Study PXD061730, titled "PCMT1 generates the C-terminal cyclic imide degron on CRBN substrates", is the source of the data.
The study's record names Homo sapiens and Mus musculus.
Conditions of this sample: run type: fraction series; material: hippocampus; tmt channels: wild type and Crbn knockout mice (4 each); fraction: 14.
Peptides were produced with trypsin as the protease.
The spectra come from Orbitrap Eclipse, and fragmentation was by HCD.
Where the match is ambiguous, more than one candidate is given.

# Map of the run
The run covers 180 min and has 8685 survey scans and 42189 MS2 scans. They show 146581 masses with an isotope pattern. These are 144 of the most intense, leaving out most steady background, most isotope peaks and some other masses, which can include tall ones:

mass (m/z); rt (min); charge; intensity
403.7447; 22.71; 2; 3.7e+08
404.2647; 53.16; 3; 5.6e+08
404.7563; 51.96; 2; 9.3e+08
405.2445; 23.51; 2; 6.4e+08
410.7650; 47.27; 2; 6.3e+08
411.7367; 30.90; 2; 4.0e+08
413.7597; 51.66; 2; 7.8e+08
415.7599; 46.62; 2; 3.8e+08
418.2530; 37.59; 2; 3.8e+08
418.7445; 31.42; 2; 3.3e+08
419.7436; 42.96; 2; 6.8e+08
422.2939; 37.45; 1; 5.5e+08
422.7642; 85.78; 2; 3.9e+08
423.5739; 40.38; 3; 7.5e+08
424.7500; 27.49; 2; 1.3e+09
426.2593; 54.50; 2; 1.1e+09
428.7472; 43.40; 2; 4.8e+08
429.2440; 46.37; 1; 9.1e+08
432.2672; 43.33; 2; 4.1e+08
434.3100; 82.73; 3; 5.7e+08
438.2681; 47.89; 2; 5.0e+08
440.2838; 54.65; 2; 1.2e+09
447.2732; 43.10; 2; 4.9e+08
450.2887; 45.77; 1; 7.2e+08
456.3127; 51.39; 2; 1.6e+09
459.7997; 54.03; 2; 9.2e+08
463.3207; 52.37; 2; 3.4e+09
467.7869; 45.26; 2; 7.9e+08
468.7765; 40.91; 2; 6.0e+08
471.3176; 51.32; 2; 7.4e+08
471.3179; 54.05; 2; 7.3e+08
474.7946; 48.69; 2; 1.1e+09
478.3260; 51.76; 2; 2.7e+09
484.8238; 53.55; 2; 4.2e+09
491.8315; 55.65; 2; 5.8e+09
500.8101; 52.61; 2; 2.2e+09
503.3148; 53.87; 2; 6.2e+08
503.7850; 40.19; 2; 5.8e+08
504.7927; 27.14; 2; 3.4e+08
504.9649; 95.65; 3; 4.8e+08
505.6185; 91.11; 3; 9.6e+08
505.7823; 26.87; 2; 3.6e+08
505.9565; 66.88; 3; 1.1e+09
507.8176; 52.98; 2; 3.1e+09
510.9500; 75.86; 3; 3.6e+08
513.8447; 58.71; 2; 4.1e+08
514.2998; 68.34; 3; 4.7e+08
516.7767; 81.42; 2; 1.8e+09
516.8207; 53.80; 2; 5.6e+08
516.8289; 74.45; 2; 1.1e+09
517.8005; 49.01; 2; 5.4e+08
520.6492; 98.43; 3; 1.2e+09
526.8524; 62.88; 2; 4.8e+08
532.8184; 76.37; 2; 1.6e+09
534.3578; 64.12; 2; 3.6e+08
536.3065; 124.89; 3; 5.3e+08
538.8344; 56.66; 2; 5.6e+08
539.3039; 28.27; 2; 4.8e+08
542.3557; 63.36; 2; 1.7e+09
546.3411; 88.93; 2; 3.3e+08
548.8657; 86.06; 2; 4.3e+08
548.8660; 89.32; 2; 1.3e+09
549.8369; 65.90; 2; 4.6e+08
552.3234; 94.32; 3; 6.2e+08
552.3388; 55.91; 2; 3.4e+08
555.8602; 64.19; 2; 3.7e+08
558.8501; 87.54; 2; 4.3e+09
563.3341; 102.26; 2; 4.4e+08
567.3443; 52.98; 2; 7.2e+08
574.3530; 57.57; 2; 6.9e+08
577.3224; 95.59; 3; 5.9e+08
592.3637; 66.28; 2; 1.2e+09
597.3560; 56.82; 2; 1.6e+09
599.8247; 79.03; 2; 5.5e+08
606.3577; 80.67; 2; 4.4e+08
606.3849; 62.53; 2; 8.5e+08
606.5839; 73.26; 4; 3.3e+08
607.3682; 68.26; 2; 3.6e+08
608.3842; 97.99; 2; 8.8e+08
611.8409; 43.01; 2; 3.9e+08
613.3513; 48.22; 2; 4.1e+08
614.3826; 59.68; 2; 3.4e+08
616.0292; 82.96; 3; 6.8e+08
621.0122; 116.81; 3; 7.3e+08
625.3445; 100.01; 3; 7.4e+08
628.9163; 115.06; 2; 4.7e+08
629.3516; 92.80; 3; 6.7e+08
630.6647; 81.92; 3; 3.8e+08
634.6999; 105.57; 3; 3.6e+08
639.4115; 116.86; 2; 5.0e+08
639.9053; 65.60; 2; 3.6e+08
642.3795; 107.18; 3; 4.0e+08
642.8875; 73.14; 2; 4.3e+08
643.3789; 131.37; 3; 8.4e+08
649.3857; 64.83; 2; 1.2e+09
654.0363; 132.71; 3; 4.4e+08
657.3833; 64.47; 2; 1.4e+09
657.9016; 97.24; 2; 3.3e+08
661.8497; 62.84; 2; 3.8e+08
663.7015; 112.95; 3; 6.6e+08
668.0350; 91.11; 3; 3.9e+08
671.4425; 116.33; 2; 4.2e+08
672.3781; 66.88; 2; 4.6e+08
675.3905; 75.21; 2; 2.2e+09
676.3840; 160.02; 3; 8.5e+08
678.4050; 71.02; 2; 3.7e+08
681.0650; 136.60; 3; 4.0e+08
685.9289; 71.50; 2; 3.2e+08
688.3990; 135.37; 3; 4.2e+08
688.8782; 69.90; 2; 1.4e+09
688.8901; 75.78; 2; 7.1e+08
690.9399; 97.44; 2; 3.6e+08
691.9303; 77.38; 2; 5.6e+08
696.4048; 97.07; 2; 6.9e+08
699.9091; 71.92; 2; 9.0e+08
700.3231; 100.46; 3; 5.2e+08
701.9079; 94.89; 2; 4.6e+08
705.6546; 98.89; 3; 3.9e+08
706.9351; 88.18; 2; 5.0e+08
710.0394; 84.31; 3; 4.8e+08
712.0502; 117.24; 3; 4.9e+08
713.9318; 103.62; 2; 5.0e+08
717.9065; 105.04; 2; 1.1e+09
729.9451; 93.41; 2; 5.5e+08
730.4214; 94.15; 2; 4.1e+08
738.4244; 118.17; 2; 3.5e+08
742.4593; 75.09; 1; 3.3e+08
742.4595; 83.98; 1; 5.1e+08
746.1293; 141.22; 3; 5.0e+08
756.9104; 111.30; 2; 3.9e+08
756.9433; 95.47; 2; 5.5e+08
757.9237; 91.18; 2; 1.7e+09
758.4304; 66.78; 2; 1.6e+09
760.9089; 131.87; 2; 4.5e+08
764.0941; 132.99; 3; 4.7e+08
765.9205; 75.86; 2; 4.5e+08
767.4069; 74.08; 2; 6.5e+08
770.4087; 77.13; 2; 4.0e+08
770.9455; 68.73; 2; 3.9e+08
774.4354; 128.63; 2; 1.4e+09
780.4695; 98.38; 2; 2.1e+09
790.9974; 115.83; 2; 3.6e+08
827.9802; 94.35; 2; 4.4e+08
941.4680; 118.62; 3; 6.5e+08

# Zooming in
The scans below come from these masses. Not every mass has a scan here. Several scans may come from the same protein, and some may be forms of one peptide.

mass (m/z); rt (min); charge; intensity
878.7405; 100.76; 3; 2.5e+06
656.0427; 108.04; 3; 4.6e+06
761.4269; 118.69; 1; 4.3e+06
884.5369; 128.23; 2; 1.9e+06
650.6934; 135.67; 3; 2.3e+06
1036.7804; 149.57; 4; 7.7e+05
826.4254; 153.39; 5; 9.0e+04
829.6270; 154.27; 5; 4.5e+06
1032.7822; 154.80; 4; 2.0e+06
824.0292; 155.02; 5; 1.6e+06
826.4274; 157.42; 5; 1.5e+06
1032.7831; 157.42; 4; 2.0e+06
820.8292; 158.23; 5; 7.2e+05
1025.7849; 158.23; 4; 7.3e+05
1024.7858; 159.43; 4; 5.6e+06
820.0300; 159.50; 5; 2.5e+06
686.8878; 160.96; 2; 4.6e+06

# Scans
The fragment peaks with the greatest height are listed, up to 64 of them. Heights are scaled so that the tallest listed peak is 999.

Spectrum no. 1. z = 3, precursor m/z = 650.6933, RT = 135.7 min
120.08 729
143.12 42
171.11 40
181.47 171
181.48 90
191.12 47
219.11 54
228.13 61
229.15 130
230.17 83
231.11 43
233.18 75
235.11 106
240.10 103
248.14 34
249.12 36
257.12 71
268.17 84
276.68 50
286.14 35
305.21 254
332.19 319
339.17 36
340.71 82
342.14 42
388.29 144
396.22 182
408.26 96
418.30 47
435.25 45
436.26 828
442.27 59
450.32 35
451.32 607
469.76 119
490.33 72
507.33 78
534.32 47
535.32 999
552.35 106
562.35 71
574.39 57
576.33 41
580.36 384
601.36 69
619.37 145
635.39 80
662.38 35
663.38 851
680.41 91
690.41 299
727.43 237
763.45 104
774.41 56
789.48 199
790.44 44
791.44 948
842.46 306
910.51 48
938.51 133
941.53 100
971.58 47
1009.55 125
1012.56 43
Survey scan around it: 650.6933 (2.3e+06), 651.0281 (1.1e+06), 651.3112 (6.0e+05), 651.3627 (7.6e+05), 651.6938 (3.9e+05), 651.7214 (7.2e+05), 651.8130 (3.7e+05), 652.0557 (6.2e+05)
Assigned peaks: y1 = 451.32, y2 = 580.36, y3 = 727.43, y4 = 842.46, y5 = 941.53, y6 = 1012.56, b1 = 436.26, b2 = 535.32, b3 = 663.38, b4 = 791.44, b5 = 938.51, b6 = 1009.55, y2-H2O = 562.35, b4-NH3 = 774.41, a1 = 408.26, a2 = 507.33, a3 = 635.39, a4 = 763.45, a5 = 910.51, AV-CO internal = 143.12, AV internal = 171.11, FA-CO internal = 191.12, FA internal = 219.11, VQ internal = 228.13, QQ internal = 257.12, AVD internal = 286.14, imm. F = 120.08, cleaved tag = 305.21
Possible peptides:
* [+304.2071]-MVQQFAVDFEK[+304.2071] - 99%
Protein: Dynamin-1 (Dnm1, P39053) (or a close relative)

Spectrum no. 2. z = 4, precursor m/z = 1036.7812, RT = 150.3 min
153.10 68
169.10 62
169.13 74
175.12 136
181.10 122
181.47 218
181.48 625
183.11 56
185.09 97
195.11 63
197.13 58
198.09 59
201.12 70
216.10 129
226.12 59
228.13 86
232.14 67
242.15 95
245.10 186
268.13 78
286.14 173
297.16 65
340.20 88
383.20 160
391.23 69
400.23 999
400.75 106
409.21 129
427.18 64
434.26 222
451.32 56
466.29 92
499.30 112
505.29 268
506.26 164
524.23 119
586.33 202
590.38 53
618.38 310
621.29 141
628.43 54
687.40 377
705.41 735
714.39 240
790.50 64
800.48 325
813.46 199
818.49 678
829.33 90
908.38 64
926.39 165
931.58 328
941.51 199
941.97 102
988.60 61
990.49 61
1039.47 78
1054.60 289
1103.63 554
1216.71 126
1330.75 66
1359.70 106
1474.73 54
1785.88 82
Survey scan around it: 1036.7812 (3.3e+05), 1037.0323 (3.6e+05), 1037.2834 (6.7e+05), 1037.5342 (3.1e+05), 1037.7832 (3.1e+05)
Assigned peaks: y1 = 175.12, y2 = 232.14, y4 = 400.23, y5 = 499.30, y6 = 586.33, y7 = 714.39, y8 = 813.46, y9 = 941.51, y10 = 1054.60, y12 = 1359.70, y13 = 1474.73, y16 = 1785.88, y17++ = 941.97, y18++ = 990.49, b1 = 434.26, b2 = 505.29, b3 = 618.38, b4 = 705.41, b5 = 818.49, b6 = 931.58, b7 = 988.60, b8 = 1103.63, b9 = 1216.71, b10 = 1330.75, y4-NH3 = 383.20, b4-H2O = 687.40, b5-H2O = 800.48, a3 = 590.38, a5 = 790.50, PA internal = 169.10, PV-CO internal = 169.13, LS-H2O internal = 183.11, PP internal = 195.11, PV internal = 197.13, NT-H2O internal = 198.09, LS internal = 201.12, NT internal = 216.10, PAG internal = 226.12, IN internal = 228.13, LQ internal = 242.15, PM[+15.9949] internal = 245.10, IGD internal = 286.14, PPPV internal = 391.23, PPVD internal = 409.21, PVDD internal = 427.18, PPPVD internal = 506.26, PPVDD internal = 524.23, PPPVDD internal = 621.29
Possible peptides:
* [+304.2071]-EALSIIGDINTTTVSTPM[+15.9949]PPPVDDSW[+31.9898]LQVQSVPAGR - 75%
* [+304.2071]-EALSIIGDINTTTVSTP[+15.9949]MPPPVDDSW[+31.9898]LQVQSVPAGR - 10%
The doubt is over which residue is modified.
Protein: Dynamin-1 (Dnm1, P39053)

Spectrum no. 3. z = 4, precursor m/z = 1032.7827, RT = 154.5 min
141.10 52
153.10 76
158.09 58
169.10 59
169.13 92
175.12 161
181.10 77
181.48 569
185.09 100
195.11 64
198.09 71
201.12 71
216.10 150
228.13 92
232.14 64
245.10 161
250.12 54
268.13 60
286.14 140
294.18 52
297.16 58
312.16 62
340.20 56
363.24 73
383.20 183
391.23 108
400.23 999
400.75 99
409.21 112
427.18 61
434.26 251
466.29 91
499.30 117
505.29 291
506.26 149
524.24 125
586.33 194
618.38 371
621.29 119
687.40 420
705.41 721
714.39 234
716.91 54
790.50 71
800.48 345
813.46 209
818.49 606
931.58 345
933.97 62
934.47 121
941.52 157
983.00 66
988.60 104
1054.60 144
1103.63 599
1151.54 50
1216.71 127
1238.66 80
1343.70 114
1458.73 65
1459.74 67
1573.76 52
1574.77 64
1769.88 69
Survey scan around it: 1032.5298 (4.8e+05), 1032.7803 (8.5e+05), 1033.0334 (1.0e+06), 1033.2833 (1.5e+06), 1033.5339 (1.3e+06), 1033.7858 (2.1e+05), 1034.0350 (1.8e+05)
Assigned peaks: y1 = 175.12, y2 = 232.14, y4 = 400.23, y5 = 499.30, y6 = 586.33, y7 = 714.39, y8 = 813.46, y9 = 941.52, y10 = 1054.60, y12 = 1343.70, y13 = 1458.73, y14 = 1573.76, y16 = 1769.88, y17++ = 933.97, b1 = 434.26, b2 = 505.29, b3 = 618.38, b4 = 705.41, b5 = 818.49, b6 = 931.58, b7 = 988.60, b8 = 1103.63, b9 = 1216.71, y1-NH3 = 158.09, y4-NH3 = 383.20, y11-H2O = 1238.66, b4-H2O = 687.40, b5-H2O = 800.48, a5 = 790.50, PA-CO internal = 141.10, PA internal = 169.10, PP internal = 195.11, NT-H2O internal = 198.09, LS internal = 201.12, NT internal = 216.10, IN internal = 228.13, PM[+15.9949] internal = 245.10, IGD internal = 286.14, PPV internal = 294.18, PVD internal = 312.16, PPPV internal = 391.23, PPVD internal = 409.21, PVDD internal = 427.18, PPPVD internal = 506.26, PPVDD internal = 524.24, PPPVDD internal = 621.29, y17++ iso1 = 934.47, y13 iso1 = 1459.74, y14 iso1 = 1574.77
Possible peptides:
* [+304.2071]-EALSIIGDINTTTVSTPM[+15.9949]PPPVDDSW[+15.9949]LQVQSVPAGR - 55%
* [+304.2071]-EALSIIGDINTTTVSTPMP[+15.9949]PPVDDSW[+15.9949]LQVQSVPAGR - 10%
* [+304.2071]-EALSIIGDINTTTVSTP[+15.9949]MPPPVDDSW[+15.9949]LQVQSVPAGR - 5%
The doubt is over which residue is modified.
Protein: Dynamin-1 (Dnm1, P39053), if the peptide is right

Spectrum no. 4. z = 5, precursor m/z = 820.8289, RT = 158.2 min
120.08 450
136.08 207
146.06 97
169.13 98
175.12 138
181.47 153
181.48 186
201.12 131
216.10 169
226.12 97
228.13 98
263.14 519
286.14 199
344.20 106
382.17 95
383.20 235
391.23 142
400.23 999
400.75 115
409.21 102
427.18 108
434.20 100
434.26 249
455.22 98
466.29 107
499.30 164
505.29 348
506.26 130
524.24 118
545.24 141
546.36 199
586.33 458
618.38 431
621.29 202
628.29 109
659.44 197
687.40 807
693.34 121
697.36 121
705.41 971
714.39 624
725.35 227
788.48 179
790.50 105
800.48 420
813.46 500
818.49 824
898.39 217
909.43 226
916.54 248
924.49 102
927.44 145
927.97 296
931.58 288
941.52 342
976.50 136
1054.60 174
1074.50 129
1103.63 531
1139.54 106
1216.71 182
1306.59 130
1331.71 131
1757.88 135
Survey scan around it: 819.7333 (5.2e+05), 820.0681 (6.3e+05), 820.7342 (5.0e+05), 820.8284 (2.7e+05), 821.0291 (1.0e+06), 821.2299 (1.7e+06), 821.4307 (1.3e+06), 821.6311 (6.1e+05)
Assigned peaks: y1 = 175.12, y4 = 400.23, y5 = 499.30, y6 = 586.33, y7 = 714.39, y8 = 813.46, y9 = 941.52, y10 = 1054.60, y12 = 1331.71, y16 = 1757.88, y17++ = 927.97, y18++ = 976.50, b1 = 434.26, b2 = 505.29, b3 = 618.38, b4 = 705.41, b5 = 818.49, b6 = 931.58, b8 = 1103.63, b9 = 1216.71, y4-NH3 = 383.20, y7-NH3 = 697.36, y9-NH3 = 924.49, b4-H2O = 687.40, b5-H2O = 800.48, a5 = 790.50, LS internal = 201.12, NT internal = 216.10, PAG internal = 226.12, IN internal = 228.13, IGD internal = 286.14, PPPV internal = 391.23, PPVD internal = 409.21, PVDD internal = 427.18, PPPVD internal = 506.26, PPVDD internal = 524.24, PPPVDD internal = 621.29
Possible peptides:
* [+304.2071]-EALSIIGDINTTTVSTPMPPPVDDSW[+3.9949]LQVQSVPAGR - 85%
Protein: Dynamin-1 (Dnm1, P39053)

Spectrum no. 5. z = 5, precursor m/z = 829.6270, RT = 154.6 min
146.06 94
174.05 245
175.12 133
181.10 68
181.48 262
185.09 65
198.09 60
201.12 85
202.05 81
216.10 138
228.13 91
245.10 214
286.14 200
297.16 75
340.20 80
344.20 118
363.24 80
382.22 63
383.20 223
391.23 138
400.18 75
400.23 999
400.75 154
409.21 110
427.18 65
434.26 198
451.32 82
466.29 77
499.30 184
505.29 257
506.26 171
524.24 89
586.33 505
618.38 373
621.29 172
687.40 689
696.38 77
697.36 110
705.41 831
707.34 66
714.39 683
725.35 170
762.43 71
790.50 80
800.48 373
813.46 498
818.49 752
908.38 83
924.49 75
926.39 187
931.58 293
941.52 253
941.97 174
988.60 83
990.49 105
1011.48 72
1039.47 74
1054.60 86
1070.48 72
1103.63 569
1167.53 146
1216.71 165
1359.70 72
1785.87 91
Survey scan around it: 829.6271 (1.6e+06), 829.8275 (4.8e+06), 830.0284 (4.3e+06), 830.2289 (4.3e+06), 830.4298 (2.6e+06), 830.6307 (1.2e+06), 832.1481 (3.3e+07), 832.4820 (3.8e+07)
Compared with scan 4, this peptide measures about 43.99 Da heavier. Recurring here: scan 4's y1, y4, y5, y6, y7, y8, y9 and y10.
Assigned peaks: y1 = 175.12, y4 = 400.23, y5 = 499.30, y6 = 586.33, y7 = 714.39, y8 = 813.46, y9 = 941.52, y10 = 1054.60, y12 = 1359.70, y16 = 1785.87, y17++ = 941.97, y18++ = 990.49, b1 = 434.26, b2 = 505.29, b3 = 618.38, b4 = 705.41, b5 = 818.49, b6 = 931.58, b7 = 988.60, b8 = 1103.63, b9 = 1216.71, y4-H2O = 382.22, y4-NH3 = 383.20, y7-H2O = 696.38, y7-NH3 = 697.36, y9-NH3 = 924.49, b4-H2O = 687.40, b5-H2O = 800.48, a5 = 790.50, NT-H2O internal = 198.09, LS internal = 201.12, NT internal = 216.10, IN internal = 228.13, PM[+15.9949] internal = 245.10, IGD internal = 286.14, PPPV internal = 391.23, GDIN internal = 400.18, PPVD internal = 409.21, PVDD internal = 427.18, PPPVD internal = 506.26, PPVDD internal = 524.24, PPPVDD internal = 621.29
Possible peptides:
* [+304.2071]-EALSIIGDINTTTVSTPM[+15.9949]PPPVDDSW[+31.9898]LQVQSVPAGR - 75%
* [+304.2071]-EALSIIGDINTTTVSTP[+15.9949]MPPPVDDSW[+31.9898]LQVQSVPAGR - 10%
The doubt is over which residue is modified.
Protein: Dynamin-1 (Dnm1, P39053)

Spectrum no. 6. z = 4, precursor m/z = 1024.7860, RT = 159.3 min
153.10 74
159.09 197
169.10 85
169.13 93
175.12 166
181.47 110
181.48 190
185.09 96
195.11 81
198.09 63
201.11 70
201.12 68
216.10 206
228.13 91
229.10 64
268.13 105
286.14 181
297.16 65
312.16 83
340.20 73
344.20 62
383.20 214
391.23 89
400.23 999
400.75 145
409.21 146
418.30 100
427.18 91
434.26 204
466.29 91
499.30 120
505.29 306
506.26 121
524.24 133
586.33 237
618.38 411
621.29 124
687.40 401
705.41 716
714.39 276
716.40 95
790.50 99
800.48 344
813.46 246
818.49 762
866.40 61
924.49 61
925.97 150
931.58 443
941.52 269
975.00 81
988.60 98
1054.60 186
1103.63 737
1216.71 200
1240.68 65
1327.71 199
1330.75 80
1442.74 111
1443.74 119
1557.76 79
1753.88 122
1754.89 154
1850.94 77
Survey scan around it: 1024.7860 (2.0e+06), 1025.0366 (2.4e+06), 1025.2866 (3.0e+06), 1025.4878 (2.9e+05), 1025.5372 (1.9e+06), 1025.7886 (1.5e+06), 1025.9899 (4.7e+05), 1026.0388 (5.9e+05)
Compared with scan 4, the neutral mass is about 3.99 Da lighter. Shared peaks include scan 4's y1, y4, y5, y6, y7, y8, y9 and y10. Moved by the same mass, divided by the ion's charge: that scan's y12 to 1327.71, y16 to 1753.88, y17++ to 925.97.
Assigned peaks: y1 = 175.12, y4 = 400.23, y5 = 499.30, y6 = 586.33, y7 = 714.39, y8 = 813.46, y9 = 941.52, y10 = 1054.60, y11 = 1240.68, y12 = 1327.71, y13 = 1442.74, y14 = 1557.76, y16 = 1753.88, y17 = 1850.94, y17++ = 925.97, b1 = 434.26, b2 = 505.29, b3 = 618.38, b4 = 705.41, b5 = 818.49, b6 = 931.58, b7 = 988.60, b8 = 1103.63, b9 = 1216.71, b10 = 1330.75, y4-NH3 = 383.20, y9-NH3 = 924.49, b4-H2O = 687.40, b5-H2O = 800.48, a5 = 790.50, PA internal = 169.10, PP internal = 195.11, NT-H2O internal = 198.09, PM-CO internal = 201.11, LS internal = 201.12, NT internal = 216.10, IN internal = 228.13, PM internal = 229.10, IGD internal = 286.14, PVD internal = 312.16, PPPV internal = 391.23, PPVD internal = 409.21, PVDD internal = 427.18, PPPVD internal = 506.26, PPVDD internal = 524.24, PPPVDD internal = 621.29, imm. W = 159.09, y13 iso1 = 1443.74, y16 iso1 = 1754.89
Possible peptides:
* [+304.2071]-EALSIIGDINTTTVSTPMPPPVDDSWLQVQSVPAGR - 99%
Protein: Dynamin-1 (Dnm1, P39053)

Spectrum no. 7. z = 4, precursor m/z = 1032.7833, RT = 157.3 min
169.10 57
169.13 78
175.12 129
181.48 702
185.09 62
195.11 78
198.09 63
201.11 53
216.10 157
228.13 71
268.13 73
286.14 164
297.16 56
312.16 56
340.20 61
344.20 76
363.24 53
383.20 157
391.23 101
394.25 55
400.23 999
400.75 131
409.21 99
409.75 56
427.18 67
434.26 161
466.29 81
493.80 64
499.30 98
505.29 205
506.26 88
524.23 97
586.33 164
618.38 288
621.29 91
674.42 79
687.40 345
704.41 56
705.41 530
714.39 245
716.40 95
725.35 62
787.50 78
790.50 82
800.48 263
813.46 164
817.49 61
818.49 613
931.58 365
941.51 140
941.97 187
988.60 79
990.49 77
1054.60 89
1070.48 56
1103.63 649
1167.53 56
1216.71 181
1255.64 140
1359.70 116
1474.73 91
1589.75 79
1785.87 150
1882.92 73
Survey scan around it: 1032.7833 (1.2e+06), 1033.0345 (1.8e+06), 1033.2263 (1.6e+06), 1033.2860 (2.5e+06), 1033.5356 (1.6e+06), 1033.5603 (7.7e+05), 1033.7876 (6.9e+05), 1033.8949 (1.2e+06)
Relative to scan 6, this peptide measures about 31.99 Da heavier. The peaks in common include scan 6's y1, y4, y5, y6, y7, y8, y9 and y10. Shifted by that mass: that scan's y12 to 1359.70, y13 to 1474.73, y14 to 1589.75, y16 to 1785.87, y17 to 1882.92.
Assigned peaks: y1 = 175.12, y4 = 400.23, y5 = 499.30, y6 = 586.33, y7 = 714.39, y8 = 813.46, y9 = 941.51, y10 = 1054.60, y12 = 1359.70, y13 = 1474.73, y14 = 1589.75, y16 = 1785.87, y17 = 1882.92, y17++ = 941.97, y18++ = 990.49, b1 = 434.26, b2 = 505.29, b3 = 618.38, b4 = 705.41, b5 = 818.49, b6 = 931.58, b7 = 988.60, b8 = 1103.63, b9 = 1216.71, y4-NH3 = 383.20, y11-NH3 = 1255.64, b4-H2O = 687.40, b5-H2O = 800.48, a5 = 790.50, PA internal = 169.10, PP internal = 195.11, NT-H2O internal = 198.09, NT internal = 216.10, IN internal = 228.13, IGD internal = 286.14, PVD internal = 312.16, PPPV internal = 391.23, PPVD internal = 409.21, PVDD internal = 427.18, PPPVD internal = 506.26, PPVDD internal = 524.23, PPPVDD internal = 621.29
Possible peptides:
* [+304.2071]-EALSIIGDINTTTVSTPMPPPVDDSW[+31.9898]LQVQSVPAGR - 90%
Protein: Dynamin-1 (Dnm1, P39053)

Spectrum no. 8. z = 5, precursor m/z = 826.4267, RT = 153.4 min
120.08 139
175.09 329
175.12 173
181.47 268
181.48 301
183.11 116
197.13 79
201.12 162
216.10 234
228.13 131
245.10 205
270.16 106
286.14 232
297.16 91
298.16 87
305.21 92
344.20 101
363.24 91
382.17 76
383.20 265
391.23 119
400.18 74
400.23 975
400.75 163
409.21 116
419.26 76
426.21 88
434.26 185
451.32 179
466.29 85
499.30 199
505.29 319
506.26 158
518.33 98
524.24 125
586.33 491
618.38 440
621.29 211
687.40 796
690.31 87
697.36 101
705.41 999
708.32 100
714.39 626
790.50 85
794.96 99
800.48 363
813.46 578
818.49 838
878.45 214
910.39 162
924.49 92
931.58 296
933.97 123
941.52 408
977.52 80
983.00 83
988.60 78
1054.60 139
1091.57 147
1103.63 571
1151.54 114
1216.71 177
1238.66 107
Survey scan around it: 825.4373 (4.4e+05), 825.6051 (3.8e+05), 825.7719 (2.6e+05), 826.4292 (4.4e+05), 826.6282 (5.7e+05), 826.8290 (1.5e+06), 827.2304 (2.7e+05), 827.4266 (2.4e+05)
Assigned peaks: y1 = 175.12, y4 = 400.23, y5 = 499.30, y6 = 586.33, y7 = 714.39, y8 = 813.46, y9 = 941.52, y10 = 1054.60, y17++ = 933.97, b1 = 434.26, b2 = 505.29, b3 = 618.38, b4 = 705.41, b5 = 818.49, b6 = 931.58, b7 = 988.60, b8 = 1103.63, b9 = 1216.71, y4-NH3 = 383.20, y7-NH3 = 697.36, y9-NH3 = 924.49, y11-H2O = 1238.66, b4-H2O = 687.40, b5-H2O = 800.48, a5 = 790.50, LS-H2O internal = 183.11, PV internal = 197.13, LS internal = 201.12, NT internal = 216.10, IN internal = 228.13, PM[+15.9949] internal = 245.10, IGD internal = 286.14, PPPV internal = 391.23, GDIN internal = 400.18, PPVD internal = 409.21, PPPVD internal = 506.26, PPVDD internal = 524.24, PPPVDD internal = 621.29, cleaved tag = 305.21
Possible peptides:
* [+304.2071]-EALSIIGDINTTTVSTPM[+15.9949]PPPVDDSW[+15.9949]LQVQSVPAGR - 40%
* [+304.2071]-EALSIIGDINTTTVSTPM[+15.9949]PP[+15.9949]PVDDSWLQVQSVPAGR - 5%
* [+304.2071]-EALSIIGDINTTTVSTPM[+15.9949]PPP[+15.9949]VDDSWLQVQSVPAGR - 5%
* [+304.2071]-EALSIIGDINTTTVSTPMP[+15.9949]PPVDDSW[+15.9949]LQVQSVPAGR - 5%
The doubt is over which residue is modified.
Protein: Dynamin-1 (Dnm1, P39053), if the peptide is right

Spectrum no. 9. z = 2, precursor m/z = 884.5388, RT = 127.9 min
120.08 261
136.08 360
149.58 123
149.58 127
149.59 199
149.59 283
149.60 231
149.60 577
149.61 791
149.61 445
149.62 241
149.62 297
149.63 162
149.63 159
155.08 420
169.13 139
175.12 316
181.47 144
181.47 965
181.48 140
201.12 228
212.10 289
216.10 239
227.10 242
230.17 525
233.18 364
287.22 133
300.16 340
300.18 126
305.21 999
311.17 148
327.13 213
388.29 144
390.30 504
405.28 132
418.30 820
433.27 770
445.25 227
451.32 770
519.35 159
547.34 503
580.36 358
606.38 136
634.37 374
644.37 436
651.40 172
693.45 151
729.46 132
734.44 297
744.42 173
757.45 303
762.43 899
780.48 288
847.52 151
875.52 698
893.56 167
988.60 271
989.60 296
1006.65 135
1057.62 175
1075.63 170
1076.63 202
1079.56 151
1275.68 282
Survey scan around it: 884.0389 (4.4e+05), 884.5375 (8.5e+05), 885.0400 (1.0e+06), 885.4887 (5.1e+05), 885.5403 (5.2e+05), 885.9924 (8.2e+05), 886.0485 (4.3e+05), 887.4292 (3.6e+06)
Assigned peaks: y1 = 451.32, y2 = 580.36, y3 = 693.45, y4 = 780.48, y5 = 893.56, y6 = 1006.65, b1 = 418.30, b2 = 547.34, b3 = 634.37, b4 = 762.43, b5 = 875.52, b6 = 988.60, b7 = 1075.63, b4-H2O = 744.42, b7-H2O = 1057.62, a1 = 390.30, a2 = 519.35, a3 = 606.38, a4 = 734.44, a5 = 847.52, cleaved tag = 305.21, b6 iso1 = 989.60, b7 iso1 = 1076.63
Possible peptides:
* [+304.2071]-LQ[+0.9840]SQLLSIEK[+304.2071] - 75%
* [+304.2071]-LQ[+0.9840]SQLLSLEK[+304.2071] - 25%
I/L variants: identical fragment masses.
Protein: Dynamin-1 (Dnm1, P39053) (or a close relative)

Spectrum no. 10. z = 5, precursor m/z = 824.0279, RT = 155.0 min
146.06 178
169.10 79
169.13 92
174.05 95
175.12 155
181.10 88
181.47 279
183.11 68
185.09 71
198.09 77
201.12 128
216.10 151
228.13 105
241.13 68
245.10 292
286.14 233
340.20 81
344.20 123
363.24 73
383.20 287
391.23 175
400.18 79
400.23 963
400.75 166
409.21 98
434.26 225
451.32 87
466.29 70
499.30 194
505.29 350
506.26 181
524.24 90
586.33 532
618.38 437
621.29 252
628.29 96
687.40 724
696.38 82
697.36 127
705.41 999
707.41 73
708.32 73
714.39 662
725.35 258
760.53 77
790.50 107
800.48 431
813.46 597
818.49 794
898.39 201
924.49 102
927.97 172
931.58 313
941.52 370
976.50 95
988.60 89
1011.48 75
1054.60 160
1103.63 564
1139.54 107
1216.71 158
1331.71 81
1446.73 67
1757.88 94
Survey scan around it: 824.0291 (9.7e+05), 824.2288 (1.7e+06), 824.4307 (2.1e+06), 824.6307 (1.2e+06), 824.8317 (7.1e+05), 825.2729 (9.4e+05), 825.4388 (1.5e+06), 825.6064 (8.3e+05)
Against scan 4, this peptide measures about 16.00 Da heavier. Recurring here: that scan's y7, y8, y9, y10, y12, y16, y17++ and y18++.
Assigned peaks: y1 = 175.12, y4 = 400.23, y5 = 499.30, y6 = 586.33, y7 = 714.39, y8 = 813.46, y9 = 941.52, y10 = 1054.60, y12 = 1331.71, y13 = 1446.73, y16 = 1757.88, y17++ = 927.97, y18++ = 976.50, b1 = 434.26, b2 = 505.29, b3 = 618.38, b4 = 705.41, b5 = 818.49, b6 = 931.58, b7 = 988.60, b8 = 1103.63, b9 = 1216.71, y4-NH3 = 383.20, y7-H2O = 696.38, y7-NH3 = 697.36, y9-NH3 = 924.49, b4-H2O = 687.40, b5-H2O = 800.48, a5 = 790.50, PA internal = 169.10, LS-H2O internal = 183.11, NT-H2O internal = 198.09, LS internal = 201.12, NT internal = 216.10, IN internal = 228.13, PM[+15.9949] internal = 245.10, IGD internal = 286.14, PPPV internal = 391.23, GDIN internal = 400.18, PPVD internal = 409.21, PPPVD internal = 506.26, PPVDD internal = 524.24, PPPVDD internal = 621.29
Possible peptides:
* [+304.2071]-EALSIIGDINTTTVSTPM[+15.9949]PPPVDDSW[+3.9949]LQVQSVPAGR - 75%
* [+304.2071]-EALSIIGDINTTTVSTP[+15.9949]MPPPVDDSW[+3.9949]LQVQSVPAGR - 10%
The doubt is over which residue is modified.
Protein: Dynamin-1 (Dnm1, P39053)

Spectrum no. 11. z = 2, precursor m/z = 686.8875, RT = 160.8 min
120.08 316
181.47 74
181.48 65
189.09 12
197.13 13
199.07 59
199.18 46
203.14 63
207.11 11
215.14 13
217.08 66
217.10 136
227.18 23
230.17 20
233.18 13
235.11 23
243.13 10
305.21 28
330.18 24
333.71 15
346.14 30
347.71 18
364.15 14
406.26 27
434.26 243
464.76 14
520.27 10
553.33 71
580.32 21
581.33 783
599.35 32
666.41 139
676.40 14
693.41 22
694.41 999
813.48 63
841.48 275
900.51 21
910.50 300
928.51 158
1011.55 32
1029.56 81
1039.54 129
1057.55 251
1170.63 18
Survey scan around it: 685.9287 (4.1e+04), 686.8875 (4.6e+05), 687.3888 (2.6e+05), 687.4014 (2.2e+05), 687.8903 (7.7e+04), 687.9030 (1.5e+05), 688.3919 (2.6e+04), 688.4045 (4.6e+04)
Assigned peaks: y2 = 203.14, b1 = 434.26, b2 = 581.33, b3 = 694.41, b4 = 841.48, b5 = 928.51, b6 = 1057.55, b7 = 1170.63, b3-H2O = 676.40, b5-H2O = 910.50, b6-H2O = 1039.54, a1 = 406.26, a2 = 553.33, a3 = 666.41, a4 = 813.48, a5 = 900.51, a6 = 1029.56, SE-CO internal = 189.09, SE-H2O internal = 199.07, LL-CO internal = 199.18, FS-CO internal = 207.11, EL-CO internal = 215.14, SE internal = 217.08, FS-H2O internal = 217.10, LL internal = 227.18, FS internal = 235.11, EL internal = 243.13, FSE-H2O internal = 346.14, FSE internal = 364.15, imm. F = 120.08, cleaved tag = 305.21
Possible peptides:
* [+304.2071]-EFIFSELLA - 99%
Protein: Dynamin-1 (Dnm1, P39053) (or a close relative)

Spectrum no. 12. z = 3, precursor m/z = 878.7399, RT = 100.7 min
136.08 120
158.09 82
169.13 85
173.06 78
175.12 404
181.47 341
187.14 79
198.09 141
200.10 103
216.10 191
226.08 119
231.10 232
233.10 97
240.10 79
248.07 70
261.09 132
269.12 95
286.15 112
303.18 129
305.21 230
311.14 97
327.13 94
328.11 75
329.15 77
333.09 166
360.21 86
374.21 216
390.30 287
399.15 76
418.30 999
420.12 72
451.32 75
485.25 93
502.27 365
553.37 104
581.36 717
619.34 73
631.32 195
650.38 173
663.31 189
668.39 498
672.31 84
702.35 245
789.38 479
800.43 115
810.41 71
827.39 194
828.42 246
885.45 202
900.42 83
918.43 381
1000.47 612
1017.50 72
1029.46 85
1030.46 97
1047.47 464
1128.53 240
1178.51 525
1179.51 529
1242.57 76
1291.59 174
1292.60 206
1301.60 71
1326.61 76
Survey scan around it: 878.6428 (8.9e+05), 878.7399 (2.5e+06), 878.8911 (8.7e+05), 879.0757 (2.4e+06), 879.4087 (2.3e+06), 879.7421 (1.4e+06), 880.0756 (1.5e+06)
Assigned peaks: y1 = 175.12, y2 = 303.18, y3 = 374.21, y4 = 502.27, y5 = 631.32, y6 = 702.35, y7 = 789.38, y8 = 918.43, y9 = 1047.47, y10 = 1178.51, y11 = 1291.59, b1 = 418.30, b2 = 581.36, b3 = 668.39, b4 = 828.42, b5 = 885.45, b6 = 1000.47, b7 = 1128.53, b8 = 1242.57, y1-NH3 = 158.09, y2-NH3 = 286.15, y4-NH3 = 485.25, y8-H2O = 900.42, y9-H2O = 1029.46, b3-H2O = 650.38, b4-H2O = 810.41, a1 = 390.30, a2 = 553.37, a4 = 800.43, GD internal = 173.06, NT-H2O internal = 198.09, QA internal = 200.10, NT internal = 216.10, ME-CO internal = 233.10, SC[+57.0215] internal = 248.07, ME internal = 261.09, AEQ-H2O internal = 311.14, AEQ internal = 329.15, C[+57.0215]GD internal = 333.09, SC[+57.0215]GD internal = 420.12, imm. Y = 136.08, cleaved tag = 305.21, y9-H2O iso1 = 1030.46, y10 iso1 = 1179.51, y11 iso1 = 1292.60
Possible peptides:
* [+304.2071]-LYSC[+57.0215]GDQNTLMEESAEQAQR - 99%
Protein: Dynamin-1 (Dnm1, P39053)

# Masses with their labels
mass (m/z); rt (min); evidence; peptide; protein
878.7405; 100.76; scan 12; [+304.2071]-LYSC[+57.0215]GDQNTLMEESAEQAQR; Dnm1
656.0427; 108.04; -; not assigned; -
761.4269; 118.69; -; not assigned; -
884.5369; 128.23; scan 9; [+304.2071]-LQ[+0.9840]SQLLSIEK[+304.2071] (I or L uncertain); Dnm1 (or a close relative)
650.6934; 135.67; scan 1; [+304.2071]-MVQQFAVDFEK[+304.2071]; Dnm1 (or a close relative)
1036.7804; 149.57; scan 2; [+304.2071]-EALSIIGDINTTTVSTPM[+15.9949]PPPVDDSW[+31.9898]LQVQSVPAGR (site uncertain); Dnm1
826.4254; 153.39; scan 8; [+304.2071]-EALSIIGDINTTTVSTPM[+15.9949]PPPVDDSW[+15.9949]LQVQSVPAGR (only a guess); Dnm1, if the peptide is right
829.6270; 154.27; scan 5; [+304.2071]-EALSIIGDINTTTVSTPM[+15.9949]PPPVDDSW[+31.9898]LQVQSVPAGR (site uncertain); Dnm1
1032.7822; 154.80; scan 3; [+304.2071]-EALSIIGDINTTTVSTPM[+15.9949]PPPVDDSW[+15.9949]LQVQSVPAGR (uncertain); Dnm1, if the peptide is right
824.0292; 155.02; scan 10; [+304.2071]-EALSIIGDINTTTVSTPM[+15.9949]PPPVDDSW[+3.9949]LQVQSVPAGR (site uncertain); Dnm1
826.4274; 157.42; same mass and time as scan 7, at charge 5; [+304.2071]-EALSIIGDINTTTVSTPMPPPVDDSW[+31.9898]LQVQSVPAGR; Dnm1
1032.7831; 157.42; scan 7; [+304.2071]-EALSIIGDINTTTVSTPMPPPVDDSW[+31.9898]LQVQSVPAGR; Dnm1
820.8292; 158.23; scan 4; [+304.2071]-EALSIIGDINTTTVSTPMPPPVDDSW[+3.9949]LQVQSVPAGR; Dnm1
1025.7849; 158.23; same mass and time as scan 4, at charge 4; [+304.2071]-EALSIIGDINTTTVSTPMPPPVDDSW[+3.9949]LQVQSVPAGR; Dnm1
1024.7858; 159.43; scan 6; [+304.2071]-EALSIIGDINTTTVSTPMPPPVDDSWLQVQSVPAGR; Dnm1
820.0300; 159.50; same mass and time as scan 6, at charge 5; [+304.2071]-EALSIIGDINTTTVSTPMPPPVDDSWLQVQSVPAGR; Dnm1
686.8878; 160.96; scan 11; [+304.2071]-EFIFSELLA; Dnm1 (or a close relative)

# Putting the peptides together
- Scans 1, 2, 4, 5, 6, 7, 9, 10, 11 and 12: 5 peptides of Dynamin-1 (Dnm1, P39053). These scans cover residues 300-309, 332-342, 695-703, 705-724 and 737-772 of its 867 residues. 3 of the peptides could also come from a close relative. Scans 3 and 8 may belong here too.